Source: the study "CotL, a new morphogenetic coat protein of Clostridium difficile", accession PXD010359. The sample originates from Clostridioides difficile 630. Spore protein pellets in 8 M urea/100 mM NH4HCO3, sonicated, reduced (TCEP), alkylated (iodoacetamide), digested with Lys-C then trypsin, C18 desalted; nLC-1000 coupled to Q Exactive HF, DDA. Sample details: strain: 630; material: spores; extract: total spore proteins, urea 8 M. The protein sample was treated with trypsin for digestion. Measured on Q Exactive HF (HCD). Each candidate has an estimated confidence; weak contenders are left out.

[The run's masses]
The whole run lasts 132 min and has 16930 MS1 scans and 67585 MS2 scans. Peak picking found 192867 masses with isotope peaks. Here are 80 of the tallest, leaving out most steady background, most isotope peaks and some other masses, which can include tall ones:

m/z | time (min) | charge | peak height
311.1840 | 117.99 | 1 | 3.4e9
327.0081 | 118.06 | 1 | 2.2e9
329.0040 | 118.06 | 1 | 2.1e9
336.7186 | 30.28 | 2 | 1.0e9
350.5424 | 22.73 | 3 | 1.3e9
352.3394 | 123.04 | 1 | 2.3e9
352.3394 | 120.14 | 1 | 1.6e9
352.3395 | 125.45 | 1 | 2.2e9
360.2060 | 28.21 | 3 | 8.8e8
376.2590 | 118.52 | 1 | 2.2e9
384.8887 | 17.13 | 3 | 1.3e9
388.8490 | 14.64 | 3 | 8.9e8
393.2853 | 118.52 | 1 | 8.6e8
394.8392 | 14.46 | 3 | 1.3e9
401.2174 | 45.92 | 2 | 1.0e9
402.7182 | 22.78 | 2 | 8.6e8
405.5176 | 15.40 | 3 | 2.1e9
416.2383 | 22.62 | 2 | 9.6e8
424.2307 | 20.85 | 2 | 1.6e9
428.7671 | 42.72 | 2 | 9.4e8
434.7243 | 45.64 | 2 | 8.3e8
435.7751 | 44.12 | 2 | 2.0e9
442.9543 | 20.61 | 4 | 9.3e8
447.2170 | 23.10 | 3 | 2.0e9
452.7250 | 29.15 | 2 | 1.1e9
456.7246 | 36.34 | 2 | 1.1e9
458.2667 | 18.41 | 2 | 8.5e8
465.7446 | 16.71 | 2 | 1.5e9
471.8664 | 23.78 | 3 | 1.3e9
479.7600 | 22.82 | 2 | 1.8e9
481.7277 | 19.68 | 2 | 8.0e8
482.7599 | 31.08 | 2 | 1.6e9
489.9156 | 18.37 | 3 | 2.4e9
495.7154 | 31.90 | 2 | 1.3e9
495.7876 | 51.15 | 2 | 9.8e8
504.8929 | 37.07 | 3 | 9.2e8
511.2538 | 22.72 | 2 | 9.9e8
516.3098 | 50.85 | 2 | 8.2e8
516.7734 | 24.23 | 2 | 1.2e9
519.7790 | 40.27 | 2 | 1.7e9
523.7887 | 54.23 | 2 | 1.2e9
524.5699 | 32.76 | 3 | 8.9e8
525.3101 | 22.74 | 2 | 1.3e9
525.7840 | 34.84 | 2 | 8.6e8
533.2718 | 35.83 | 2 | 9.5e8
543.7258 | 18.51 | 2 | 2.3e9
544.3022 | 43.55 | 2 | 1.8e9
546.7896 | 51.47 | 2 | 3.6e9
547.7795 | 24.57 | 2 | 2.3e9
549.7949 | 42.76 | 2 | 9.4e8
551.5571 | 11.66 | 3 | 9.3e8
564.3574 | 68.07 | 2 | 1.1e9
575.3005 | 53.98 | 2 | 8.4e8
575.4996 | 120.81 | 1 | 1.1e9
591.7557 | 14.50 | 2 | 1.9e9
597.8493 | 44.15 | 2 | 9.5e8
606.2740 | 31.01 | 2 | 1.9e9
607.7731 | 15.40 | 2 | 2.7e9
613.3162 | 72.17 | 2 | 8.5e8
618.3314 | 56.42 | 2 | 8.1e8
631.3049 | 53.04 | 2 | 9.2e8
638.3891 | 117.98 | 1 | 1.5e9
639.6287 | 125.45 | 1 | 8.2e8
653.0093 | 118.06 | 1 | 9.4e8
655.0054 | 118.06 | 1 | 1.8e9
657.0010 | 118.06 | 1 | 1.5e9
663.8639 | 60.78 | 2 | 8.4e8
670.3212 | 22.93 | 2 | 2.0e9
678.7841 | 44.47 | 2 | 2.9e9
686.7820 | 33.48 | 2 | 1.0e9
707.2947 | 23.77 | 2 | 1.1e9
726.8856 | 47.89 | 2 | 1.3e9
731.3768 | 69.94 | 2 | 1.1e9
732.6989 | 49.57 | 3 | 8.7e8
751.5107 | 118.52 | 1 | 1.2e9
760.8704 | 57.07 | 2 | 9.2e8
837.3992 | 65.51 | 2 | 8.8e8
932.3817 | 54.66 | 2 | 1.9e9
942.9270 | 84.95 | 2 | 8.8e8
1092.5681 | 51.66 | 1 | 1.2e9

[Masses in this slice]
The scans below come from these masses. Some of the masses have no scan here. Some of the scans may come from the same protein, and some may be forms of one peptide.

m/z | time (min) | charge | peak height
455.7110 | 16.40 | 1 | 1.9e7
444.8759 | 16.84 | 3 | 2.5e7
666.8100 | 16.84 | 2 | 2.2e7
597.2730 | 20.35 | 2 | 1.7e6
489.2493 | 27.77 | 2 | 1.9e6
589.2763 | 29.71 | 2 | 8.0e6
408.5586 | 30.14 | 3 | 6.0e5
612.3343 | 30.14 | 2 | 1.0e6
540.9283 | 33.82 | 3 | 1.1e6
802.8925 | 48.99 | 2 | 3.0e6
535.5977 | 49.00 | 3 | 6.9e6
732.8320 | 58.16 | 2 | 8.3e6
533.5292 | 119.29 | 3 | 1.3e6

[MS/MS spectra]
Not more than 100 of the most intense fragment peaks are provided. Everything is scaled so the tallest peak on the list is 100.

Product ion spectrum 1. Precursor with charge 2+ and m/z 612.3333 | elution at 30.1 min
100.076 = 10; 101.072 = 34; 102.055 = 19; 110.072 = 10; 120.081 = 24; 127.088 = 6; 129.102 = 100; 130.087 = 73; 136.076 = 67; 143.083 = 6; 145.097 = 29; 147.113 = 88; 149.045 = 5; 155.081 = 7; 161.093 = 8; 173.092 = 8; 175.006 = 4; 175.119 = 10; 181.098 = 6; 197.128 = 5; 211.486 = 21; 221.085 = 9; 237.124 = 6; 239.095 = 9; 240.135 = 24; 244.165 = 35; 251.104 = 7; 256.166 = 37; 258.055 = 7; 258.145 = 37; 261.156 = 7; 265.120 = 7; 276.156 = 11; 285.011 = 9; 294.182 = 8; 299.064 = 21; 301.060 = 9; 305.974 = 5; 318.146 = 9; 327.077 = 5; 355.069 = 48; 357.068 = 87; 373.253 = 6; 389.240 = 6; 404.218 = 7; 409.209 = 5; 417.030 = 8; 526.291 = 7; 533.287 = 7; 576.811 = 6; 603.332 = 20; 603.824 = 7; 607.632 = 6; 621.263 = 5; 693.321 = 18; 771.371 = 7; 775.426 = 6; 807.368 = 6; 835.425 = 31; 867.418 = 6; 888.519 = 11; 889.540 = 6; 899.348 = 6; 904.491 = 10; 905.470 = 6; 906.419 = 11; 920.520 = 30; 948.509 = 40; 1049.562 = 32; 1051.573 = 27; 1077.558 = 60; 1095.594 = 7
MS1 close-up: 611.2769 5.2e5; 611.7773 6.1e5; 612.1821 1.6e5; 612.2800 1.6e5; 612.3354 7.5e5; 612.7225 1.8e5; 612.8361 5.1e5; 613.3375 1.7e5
Labelled peaks: y1 +K 147.113; y2 +E 276.156; y3 +L 389.240; y6 +RET 775.426; y7 +I 888.519; y8 +Y 1051.573; y8^2 526.291; y9^2 +T 576.811; b2 +AT 173.092; b7 835.425; b8 +L 948.509; b9 +E 1077.558; y1-H2O 129.102; y1-NH3 130.087; y2-H2O 258.145; b2-H2O 155.081; b3-H2O 318.146; b7-H2O^2 409.209; a2 145.097; a8 920.520; a9 1049.562; prec-H2O^2 603.332; prec-NH3^2 603.824; int TY-CO 237.124; int TY 265.120; imm. E 102.055; imm. Y 136.076
Sequence: ATYIRETLEK - confident

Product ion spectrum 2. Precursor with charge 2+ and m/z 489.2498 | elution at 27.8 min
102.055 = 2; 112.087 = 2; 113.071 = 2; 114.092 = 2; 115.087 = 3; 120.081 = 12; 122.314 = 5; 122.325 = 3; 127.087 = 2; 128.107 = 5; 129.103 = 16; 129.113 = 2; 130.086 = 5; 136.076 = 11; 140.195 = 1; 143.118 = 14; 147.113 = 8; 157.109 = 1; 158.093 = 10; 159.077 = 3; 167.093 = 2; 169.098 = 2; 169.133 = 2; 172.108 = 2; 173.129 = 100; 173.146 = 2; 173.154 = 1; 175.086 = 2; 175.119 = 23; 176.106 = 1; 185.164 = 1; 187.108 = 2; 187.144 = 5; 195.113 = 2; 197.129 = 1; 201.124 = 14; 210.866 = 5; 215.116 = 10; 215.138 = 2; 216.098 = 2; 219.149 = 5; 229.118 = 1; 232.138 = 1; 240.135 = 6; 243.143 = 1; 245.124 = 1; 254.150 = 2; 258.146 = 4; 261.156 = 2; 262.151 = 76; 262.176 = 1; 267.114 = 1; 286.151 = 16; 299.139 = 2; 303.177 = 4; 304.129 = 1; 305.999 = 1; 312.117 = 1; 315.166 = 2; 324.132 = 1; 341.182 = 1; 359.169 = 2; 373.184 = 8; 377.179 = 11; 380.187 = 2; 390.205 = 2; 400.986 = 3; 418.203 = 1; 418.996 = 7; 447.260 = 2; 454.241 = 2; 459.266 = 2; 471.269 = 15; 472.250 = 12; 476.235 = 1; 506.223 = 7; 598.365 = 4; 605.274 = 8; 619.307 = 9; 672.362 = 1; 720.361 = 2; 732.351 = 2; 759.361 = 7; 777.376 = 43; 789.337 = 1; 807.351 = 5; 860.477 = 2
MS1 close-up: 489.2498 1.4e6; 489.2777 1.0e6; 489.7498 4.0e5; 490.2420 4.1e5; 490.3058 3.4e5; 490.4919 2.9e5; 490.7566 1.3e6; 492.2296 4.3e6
Labelled peaks: y1 +R 175.119; y2 +S 262.151; y3 +N[Deamidated] 377.179; y4 +E 506.223; y5 +L 619.307; y6 +T 720.361; y7 +G 777.376; b2 +SI 201.124; b3 +G 258.146; y1-H2O 157.109; y1-NH3 158.093; y2-NH3 245.124; y3-H2O 359.169; y7-H2O 759.361; y7-H2O^2 380.187; b3-H2O 240.135; b4-H2O 341.182; a2 173.129; int GT 159.077; int TL-CO 187.144; int TL-H2O 197.129; int TL 215.138; imm. E 102.055; imm. R-NH3 112.087; imm. R 129.113
Sequence: SIGTLEN[Deamidated]SR - confident

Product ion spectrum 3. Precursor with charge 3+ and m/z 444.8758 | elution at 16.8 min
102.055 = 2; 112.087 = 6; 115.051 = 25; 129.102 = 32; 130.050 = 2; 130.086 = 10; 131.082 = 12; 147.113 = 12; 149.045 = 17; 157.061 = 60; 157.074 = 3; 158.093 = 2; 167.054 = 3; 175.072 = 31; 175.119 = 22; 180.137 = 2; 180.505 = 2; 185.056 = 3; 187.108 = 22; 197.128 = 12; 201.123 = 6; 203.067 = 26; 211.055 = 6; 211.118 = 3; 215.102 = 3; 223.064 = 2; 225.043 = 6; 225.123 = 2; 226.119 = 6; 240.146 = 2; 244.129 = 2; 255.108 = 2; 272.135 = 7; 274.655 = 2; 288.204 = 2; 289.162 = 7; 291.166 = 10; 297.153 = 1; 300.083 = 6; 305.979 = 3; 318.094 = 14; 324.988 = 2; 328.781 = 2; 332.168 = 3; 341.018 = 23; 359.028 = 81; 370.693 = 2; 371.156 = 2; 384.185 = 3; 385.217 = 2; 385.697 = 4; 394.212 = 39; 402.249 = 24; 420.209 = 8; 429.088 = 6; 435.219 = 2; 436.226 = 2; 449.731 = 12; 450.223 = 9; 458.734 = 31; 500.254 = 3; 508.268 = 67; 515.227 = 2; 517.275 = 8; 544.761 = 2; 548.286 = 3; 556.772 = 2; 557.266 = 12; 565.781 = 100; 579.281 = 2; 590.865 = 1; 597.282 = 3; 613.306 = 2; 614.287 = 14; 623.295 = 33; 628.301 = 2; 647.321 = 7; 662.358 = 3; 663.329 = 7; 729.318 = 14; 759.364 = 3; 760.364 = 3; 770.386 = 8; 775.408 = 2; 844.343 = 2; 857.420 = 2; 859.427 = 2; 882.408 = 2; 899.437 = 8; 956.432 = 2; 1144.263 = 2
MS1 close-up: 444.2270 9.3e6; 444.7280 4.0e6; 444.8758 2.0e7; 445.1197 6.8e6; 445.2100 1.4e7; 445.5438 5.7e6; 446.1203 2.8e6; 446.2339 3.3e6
Labelled peaks: y1 +R 175.119; y2 +N 289.162; y3 +I 402.249; y4 +D 517.275; y6^2 +NR 394.212; y7^2 +E 458.734; y8^2 +V 508.268; y9^2 +D 565.781; y10^2 +D 623.295; b2 +SD 203.067; b3 +D 318.094; y1-NH3 158.093; y2-NH3 272.135; y3-NH3 385.217; y6-NH3 770.386; y6-NH3^2 385.697; y7-NH3 899.437; y7-H2O^2 449.731; y7-NH3^2 450.223; y9-H2O^2 556.772; y9-NH3^2 557.266; y10-H2O^2 614.287; b2-H2O 185.056; b3-H2O 300.083; a2 175.072; int DV-CO 187.108; int DV 215.102; imm. E 102.055; imm. R-NH3 112.087
Sequence: SDDVENRDINR - confident

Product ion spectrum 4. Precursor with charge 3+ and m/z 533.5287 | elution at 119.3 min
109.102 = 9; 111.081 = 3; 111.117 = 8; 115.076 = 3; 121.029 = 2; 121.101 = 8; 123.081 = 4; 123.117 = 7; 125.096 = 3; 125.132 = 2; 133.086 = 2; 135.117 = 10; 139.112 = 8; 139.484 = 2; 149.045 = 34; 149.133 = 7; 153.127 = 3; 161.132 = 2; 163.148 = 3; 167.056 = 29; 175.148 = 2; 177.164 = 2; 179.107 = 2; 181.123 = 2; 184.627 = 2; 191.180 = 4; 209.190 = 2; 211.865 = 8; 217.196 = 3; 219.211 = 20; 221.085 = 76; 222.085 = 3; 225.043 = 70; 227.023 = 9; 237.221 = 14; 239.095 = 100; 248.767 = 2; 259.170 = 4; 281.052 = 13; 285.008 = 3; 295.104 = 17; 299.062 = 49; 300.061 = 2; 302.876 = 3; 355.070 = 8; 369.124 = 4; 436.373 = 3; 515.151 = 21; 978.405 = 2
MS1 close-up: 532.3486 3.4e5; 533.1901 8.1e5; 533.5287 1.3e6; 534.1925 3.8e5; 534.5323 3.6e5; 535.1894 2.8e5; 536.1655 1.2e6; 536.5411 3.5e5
Labelled peaks: no ion series assigned
Sequence: no confident match

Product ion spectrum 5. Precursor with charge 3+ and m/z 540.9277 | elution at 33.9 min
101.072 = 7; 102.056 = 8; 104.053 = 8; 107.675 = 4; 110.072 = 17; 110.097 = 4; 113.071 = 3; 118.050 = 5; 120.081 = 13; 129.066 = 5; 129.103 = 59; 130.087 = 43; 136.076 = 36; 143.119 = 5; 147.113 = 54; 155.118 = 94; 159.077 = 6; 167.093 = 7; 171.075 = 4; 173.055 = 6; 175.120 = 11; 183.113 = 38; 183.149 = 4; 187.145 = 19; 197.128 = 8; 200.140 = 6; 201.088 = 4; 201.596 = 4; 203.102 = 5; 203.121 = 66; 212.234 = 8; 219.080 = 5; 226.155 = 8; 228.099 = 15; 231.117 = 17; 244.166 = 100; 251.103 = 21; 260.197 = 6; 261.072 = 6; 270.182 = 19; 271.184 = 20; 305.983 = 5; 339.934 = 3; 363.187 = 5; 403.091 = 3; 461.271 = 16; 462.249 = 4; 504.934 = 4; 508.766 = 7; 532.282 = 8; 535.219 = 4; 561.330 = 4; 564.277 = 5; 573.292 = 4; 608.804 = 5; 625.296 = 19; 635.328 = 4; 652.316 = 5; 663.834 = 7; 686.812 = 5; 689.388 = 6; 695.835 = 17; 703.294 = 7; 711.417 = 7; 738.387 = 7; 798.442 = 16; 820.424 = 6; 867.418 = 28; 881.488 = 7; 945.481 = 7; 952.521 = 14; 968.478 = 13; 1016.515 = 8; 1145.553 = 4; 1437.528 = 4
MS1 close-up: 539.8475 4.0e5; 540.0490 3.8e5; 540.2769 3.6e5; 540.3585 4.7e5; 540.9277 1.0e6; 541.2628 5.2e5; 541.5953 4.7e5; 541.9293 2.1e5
Labelled peaks: y1 +K 147.113; y2 +I 260.197; y4 +SN 461.271; y6 +HL 711.417; y7 +S 798.442; y8 +M[Oxidation] 945.481; y9 +A 1016.515; y9^2 508.766; y10 +E 1145.553; y10^2 573.292; y11^2 +A 608.804; y12^2 +S 652.316; y13^2 +S 695.835; b2 +VM 231.117; y1-H2O 129.103; y1-NH3 130.087; y8-CH4SO 881.488; y9-CH4SO 952.521; y10-H2O^2 564.277; y13-CH4SO^2 663.834; a2 203.121; imm. E 102.056; imm. M 104.053; imm. H 110.072
Sequence: VMSSAEAM[Oxidation]SHLSNIK - confident

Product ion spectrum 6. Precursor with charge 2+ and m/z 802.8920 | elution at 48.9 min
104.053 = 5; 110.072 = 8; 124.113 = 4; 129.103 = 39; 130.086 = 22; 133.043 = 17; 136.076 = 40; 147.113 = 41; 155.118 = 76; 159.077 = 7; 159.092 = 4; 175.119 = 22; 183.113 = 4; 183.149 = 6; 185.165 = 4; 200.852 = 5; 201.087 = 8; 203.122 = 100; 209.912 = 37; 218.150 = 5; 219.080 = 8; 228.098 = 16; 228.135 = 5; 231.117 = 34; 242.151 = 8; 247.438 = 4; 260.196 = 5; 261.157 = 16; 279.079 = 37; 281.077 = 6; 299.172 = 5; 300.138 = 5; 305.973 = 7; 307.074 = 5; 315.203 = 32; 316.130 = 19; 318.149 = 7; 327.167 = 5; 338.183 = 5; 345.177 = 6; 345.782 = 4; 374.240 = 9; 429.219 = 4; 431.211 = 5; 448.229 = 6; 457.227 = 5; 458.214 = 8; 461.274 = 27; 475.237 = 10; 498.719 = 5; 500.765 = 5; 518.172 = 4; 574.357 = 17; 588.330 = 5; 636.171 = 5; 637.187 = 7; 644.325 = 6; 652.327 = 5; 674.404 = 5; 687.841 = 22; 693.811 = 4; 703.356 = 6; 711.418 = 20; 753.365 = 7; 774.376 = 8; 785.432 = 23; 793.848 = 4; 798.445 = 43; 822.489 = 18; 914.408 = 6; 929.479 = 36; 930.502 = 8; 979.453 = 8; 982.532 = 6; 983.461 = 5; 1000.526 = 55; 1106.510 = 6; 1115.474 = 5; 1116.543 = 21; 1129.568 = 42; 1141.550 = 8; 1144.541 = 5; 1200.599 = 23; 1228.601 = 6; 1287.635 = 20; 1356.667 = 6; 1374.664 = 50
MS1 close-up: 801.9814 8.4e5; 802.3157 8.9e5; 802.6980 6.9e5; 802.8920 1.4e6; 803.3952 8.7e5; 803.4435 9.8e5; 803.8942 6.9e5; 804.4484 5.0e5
Relative to scan 5, this peptide measures about 15.99 Da lighter. The peaks in common include that scan's b2, y1, y2, y4, y6 and y7. Moved by the same mass, divided by the ion's charge: that scan's y8 to 929.479, y9 to 1000.526, y9^2 to 500.765, y10 to 1129.568, y12^2 to 644.325.
Labelled peaks: y1 +K 147.113; y2 +I 260.196; y3 +N 374.240; y4 +S 461.274; y5 +L 574.357; y6 +H 711.418; y7 +S 798.445; y8 +M 929.479; y9 +A 1000.526; y9^2 500.765; y10 +E 1129.568; y11 +A 1200.599; y12 +S 1287.635; y12^2 644.325; y13 +S 1374.664; y13^2 687.841; y14^2 +M 753.365; b2 +VM 231.117; b3 +S 318.149; y1-H2O 129.103; y1-NH3 130.086; y9-H2O 982.532; y13-H2O 1356.667; b3-H2O 300.138; b5-H2O 458.214; a2 203.122; int SA 159.077; int AE 201.087; int MS 219.080; int NI 228.135; int SHL 338.183; imm. M 104.053; imm. H 110.072
Sequence: VMSSAEAMSHLSNIK - confident

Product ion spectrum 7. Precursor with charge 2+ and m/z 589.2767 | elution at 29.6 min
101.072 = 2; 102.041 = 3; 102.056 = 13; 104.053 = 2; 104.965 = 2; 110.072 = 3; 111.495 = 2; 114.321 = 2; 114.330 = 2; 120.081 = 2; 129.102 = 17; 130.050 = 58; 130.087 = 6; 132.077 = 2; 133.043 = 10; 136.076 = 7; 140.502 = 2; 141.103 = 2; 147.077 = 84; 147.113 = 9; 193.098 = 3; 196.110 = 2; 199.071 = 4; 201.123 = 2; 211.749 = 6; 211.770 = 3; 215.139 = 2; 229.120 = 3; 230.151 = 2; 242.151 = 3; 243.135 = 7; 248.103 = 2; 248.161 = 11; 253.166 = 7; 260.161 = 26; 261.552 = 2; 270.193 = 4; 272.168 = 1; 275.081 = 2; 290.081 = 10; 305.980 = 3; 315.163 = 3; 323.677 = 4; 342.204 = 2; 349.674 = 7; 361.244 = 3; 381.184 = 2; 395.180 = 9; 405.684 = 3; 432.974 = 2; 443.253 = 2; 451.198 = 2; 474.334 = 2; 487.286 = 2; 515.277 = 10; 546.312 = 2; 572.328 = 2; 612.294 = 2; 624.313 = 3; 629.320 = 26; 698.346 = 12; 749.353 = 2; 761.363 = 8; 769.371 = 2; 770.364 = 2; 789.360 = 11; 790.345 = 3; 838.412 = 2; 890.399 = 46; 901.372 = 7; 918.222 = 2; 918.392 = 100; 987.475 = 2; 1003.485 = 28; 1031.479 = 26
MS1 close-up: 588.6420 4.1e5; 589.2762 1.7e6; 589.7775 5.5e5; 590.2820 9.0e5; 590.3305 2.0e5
Labelled peaks: y1 +Q 147.077; y2 +L 260.161; b2 +LR 270.193; b5 +GGM 515.277; b6 +N 629.320; b6^2 315.163; b7^2 +C[Carbamidomethyl] 395.180; b8 +E 918.392; b9 +L 1031.479; y1-NH3 130.050; y2-H2O 242.151; y2-NH3 243.135; b2-NH3 253.166; b6-NH3 612.294; b8-NH3 901.372; a5 487.286; a8 890.399; a9 1003.485; int NC[Carbamidomethyl] 275.081; int C[Carbamidomethyl]E 290.081; imm. Q 101.072; imm. E 102.056; imm. M 104.053; imm. C(cam) 133.043
Sequence: LRGGMNC[Carbamidomethyl]ELQ - confident

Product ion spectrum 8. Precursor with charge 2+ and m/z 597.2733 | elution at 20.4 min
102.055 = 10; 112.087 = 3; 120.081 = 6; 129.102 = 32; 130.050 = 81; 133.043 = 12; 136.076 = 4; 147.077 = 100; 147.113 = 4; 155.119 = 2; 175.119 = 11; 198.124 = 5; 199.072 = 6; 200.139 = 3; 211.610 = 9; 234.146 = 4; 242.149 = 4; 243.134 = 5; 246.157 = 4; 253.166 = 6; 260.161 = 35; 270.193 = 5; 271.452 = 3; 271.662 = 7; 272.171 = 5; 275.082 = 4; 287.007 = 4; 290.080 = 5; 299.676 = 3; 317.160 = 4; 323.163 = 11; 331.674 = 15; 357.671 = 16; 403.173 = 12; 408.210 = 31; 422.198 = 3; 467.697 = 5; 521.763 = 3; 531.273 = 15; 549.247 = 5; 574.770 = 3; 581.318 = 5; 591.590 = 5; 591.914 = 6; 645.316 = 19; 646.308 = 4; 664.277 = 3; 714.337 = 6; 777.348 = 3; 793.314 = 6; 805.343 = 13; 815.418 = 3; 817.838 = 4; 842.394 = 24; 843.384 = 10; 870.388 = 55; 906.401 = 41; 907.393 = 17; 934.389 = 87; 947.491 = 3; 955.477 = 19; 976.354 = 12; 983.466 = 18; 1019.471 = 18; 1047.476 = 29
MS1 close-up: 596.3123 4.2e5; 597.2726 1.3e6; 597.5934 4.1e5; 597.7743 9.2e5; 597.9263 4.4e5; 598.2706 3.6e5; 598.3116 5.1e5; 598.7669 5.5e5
Compared with scan 7, this peptide measures about 15.99 Da heavier. The peaks in common include scan 7's b2, y1 and y2. Moved by the same mass, divided by the ion's charge: that scan's b5 to 531.273, b6 to 645.316, b6^2 to 323.163, b7^2 to 403.173, b8 to 934.389.
Labelled peaks: y1 +Q 147.077; y2 +L 260.161; b2 +LR 270.193; b5 +GGM[Oxidation] 531.273; b6 +N 645.316; b6^2 323.163; b7 +C[Carbamidomethyl] 805.343; b7^2 403.173; b8 +E 934.389; b8^2 467.697; b9 +L 1047.476; y1-NH3 130.050; y2-H2O 242.149; y2-NH3 243.134; b2-NH3 253.166; b6-CH4SO 581.318; b8-CH4SO 870.388; a7 777.348; int NC[Carbamidomethyl] 275.082; int C[Carbamidomethyl]E 290.080; imm. E 102.055; imm. R-NH3 112.087; imm. C(cam) 133.043
Sequence: LRGGM[Oxidation]NC[Carbamidomethyl]ELQ - confident

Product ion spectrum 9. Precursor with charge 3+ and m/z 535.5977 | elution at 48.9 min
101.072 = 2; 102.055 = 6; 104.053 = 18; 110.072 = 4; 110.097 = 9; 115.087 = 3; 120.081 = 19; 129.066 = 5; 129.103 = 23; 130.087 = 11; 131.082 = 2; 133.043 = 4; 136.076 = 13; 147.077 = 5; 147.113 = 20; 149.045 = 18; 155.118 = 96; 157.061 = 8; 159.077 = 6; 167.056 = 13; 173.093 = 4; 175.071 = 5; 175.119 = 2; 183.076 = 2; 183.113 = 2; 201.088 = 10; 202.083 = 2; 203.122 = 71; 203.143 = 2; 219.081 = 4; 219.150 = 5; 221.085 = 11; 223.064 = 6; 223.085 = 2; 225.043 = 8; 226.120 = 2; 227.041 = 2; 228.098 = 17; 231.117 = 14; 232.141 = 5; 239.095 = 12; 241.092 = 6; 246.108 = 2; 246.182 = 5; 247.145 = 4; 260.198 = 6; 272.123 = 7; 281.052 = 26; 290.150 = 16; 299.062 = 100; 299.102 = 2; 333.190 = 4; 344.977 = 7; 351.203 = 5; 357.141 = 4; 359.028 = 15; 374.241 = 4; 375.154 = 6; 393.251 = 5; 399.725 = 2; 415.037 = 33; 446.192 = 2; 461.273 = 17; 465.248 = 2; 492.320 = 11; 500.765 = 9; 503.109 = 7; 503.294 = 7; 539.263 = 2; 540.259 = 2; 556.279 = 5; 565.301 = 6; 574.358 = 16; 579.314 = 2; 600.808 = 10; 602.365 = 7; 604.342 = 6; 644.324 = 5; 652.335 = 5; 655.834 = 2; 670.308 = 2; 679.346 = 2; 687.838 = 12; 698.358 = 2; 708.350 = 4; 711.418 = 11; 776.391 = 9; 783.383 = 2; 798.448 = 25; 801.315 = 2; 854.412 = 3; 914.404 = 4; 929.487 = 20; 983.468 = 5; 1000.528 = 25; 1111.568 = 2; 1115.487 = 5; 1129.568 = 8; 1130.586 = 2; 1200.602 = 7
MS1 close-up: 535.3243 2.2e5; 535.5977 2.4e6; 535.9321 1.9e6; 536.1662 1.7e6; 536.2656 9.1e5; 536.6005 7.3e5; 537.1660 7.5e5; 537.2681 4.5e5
Same neutral mass as scan 6, at another charge and at about the same time. Shared peaks include scan 6's y7, y8, y9, y9^2, y10, y11, y12^2 and y13^2.
Labelled peaks: y1 +K 147.113; y2 +I 260.198; y3 +N 374.241; y4 +S 461.273; y5 +L 574.358; y6 +H 711.418; y7 +S 798.448; y7^2 399.725; y8 +M 929.487; y8^2 465.248; y9 +A 1000.528; y9^2 500.765; y10 +E 1129.568; y11 +A 1200.602; y11^2 600.808; y12^2 +S 644.324; y13^2 +S 687.838; b2 +VM 231.117; y1-H2O 129.103; y1-NH3 130.087; y10-H2O 1111.568; y10-H2O^2 556.279; a2 203.122; a3 290.150; int SSA-H2O 228.098; int SSA 246.108; int AEA 272.123; int SSAE 375.154; imm. E 102.055; imm. M 104.053; imm. H 110.072
Sequence: VMSSAEAMSHLSNIK - confident

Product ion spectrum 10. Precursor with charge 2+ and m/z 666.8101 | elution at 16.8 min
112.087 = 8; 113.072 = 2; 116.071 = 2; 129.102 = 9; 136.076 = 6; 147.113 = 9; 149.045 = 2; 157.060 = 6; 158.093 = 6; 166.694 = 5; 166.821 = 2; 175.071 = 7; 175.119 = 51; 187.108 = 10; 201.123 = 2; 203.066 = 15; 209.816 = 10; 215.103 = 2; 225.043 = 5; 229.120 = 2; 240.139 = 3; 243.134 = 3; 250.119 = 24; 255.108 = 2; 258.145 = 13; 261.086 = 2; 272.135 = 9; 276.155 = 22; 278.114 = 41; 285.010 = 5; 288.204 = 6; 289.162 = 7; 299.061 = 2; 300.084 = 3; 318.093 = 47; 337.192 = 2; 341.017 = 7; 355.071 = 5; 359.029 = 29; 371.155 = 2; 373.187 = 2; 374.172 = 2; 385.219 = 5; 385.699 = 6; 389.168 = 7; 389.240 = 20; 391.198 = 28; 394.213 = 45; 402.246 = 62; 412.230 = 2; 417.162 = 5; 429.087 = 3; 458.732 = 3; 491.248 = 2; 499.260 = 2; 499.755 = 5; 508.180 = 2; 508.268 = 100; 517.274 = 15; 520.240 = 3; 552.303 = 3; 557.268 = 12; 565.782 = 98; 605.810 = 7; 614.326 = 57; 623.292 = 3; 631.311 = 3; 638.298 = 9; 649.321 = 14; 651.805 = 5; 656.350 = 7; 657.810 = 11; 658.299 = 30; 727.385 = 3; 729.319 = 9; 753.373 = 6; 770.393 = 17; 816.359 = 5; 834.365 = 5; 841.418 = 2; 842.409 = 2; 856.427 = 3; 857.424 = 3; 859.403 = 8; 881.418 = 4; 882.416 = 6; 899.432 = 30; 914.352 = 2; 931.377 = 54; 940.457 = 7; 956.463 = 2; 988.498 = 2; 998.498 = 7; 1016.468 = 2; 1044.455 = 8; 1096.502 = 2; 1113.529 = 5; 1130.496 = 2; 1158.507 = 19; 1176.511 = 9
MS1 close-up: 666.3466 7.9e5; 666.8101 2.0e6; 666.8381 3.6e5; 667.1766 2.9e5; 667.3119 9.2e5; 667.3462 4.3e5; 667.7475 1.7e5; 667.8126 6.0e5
Same neutral mass as scan 3, at another charge and at about the same time. Shared peaks include scan 3's y2, y3, y4, y6^2, y7^2, y8^2, y9^2 and y10^2.
Labelled peaks: y1 +R 175.119; y2 +N 289.162; y3 +I 402.246; y4 +D 517.274; y5^2 +R 337.192; y6^2 +N 394.213; y7^2 +E 458.732; y8^2 +V 508.268; y9^2 +D 565.782; y10^2 +D 623.292; b2 +SD 203.066; b3 +D 318.093; b4 +V 417.162; b8 931.377; b9 +I 1044.455; b10 +N 1158.507; y1-NH3 158.093; y2-NH3 272.135; y3-NH3 385.219; y4-H2O 499.260; y5-NH3 656.350; y6-NH3 770.393; y6-NH3^2 385.699; y7-NH3 899.432; y8-NH3 998.498; y8-NH3^2 499.755; y9-NH3 1113.529; y9-NH3^2 557.268; b3-H2O 300.084; b8-NH3 914.352; a2 175.071; a4 389.168; a9 1016.468; prec-H2O^2 657.810; prec-NH3^2 658.299; int DV-CO 187.108; int VE-CO 201.123; int DV 215.103; int VE 229.120; imm. R-NH3 112.087
Sequence: SDDVENRDINR - confident

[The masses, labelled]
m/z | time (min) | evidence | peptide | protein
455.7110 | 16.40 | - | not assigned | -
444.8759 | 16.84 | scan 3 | SDDVENRDINR | mcsB
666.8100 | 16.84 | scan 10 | SDDVENRDINR | mcsB
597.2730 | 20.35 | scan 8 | LRGGM[Oxidation]NC[Carbamidomethyl]ELQ | mcsB
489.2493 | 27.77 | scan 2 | SIGTLEN[Deamidated]SR | mcsB
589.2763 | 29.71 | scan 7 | LRGGMNC[Carbamidomethyl]ELQ | mcsB
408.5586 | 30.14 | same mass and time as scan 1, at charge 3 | ATYIRETLEK | mcsB
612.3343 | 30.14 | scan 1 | ATYIRETLEK | mcsB
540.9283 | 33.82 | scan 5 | VMSSAEAM[Oxidation]SHLSNIK | mcsB
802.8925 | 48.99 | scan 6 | VMSSAEAMSHLSNIK | mcsB
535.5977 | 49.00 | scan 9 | VMSSAEAMSHLSNIK | mcsB
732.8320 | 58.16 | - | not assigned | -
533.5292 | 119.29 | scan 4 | not assigned | -

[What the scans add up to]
- Scans 1, 2, 3, 5, 6, 7, 8, 9 and 10: 5 peptides of Protein-arginine kinase (mcsB, Q18CB0). These scans cover residues 254-277 and 311-341 of its 341 residues.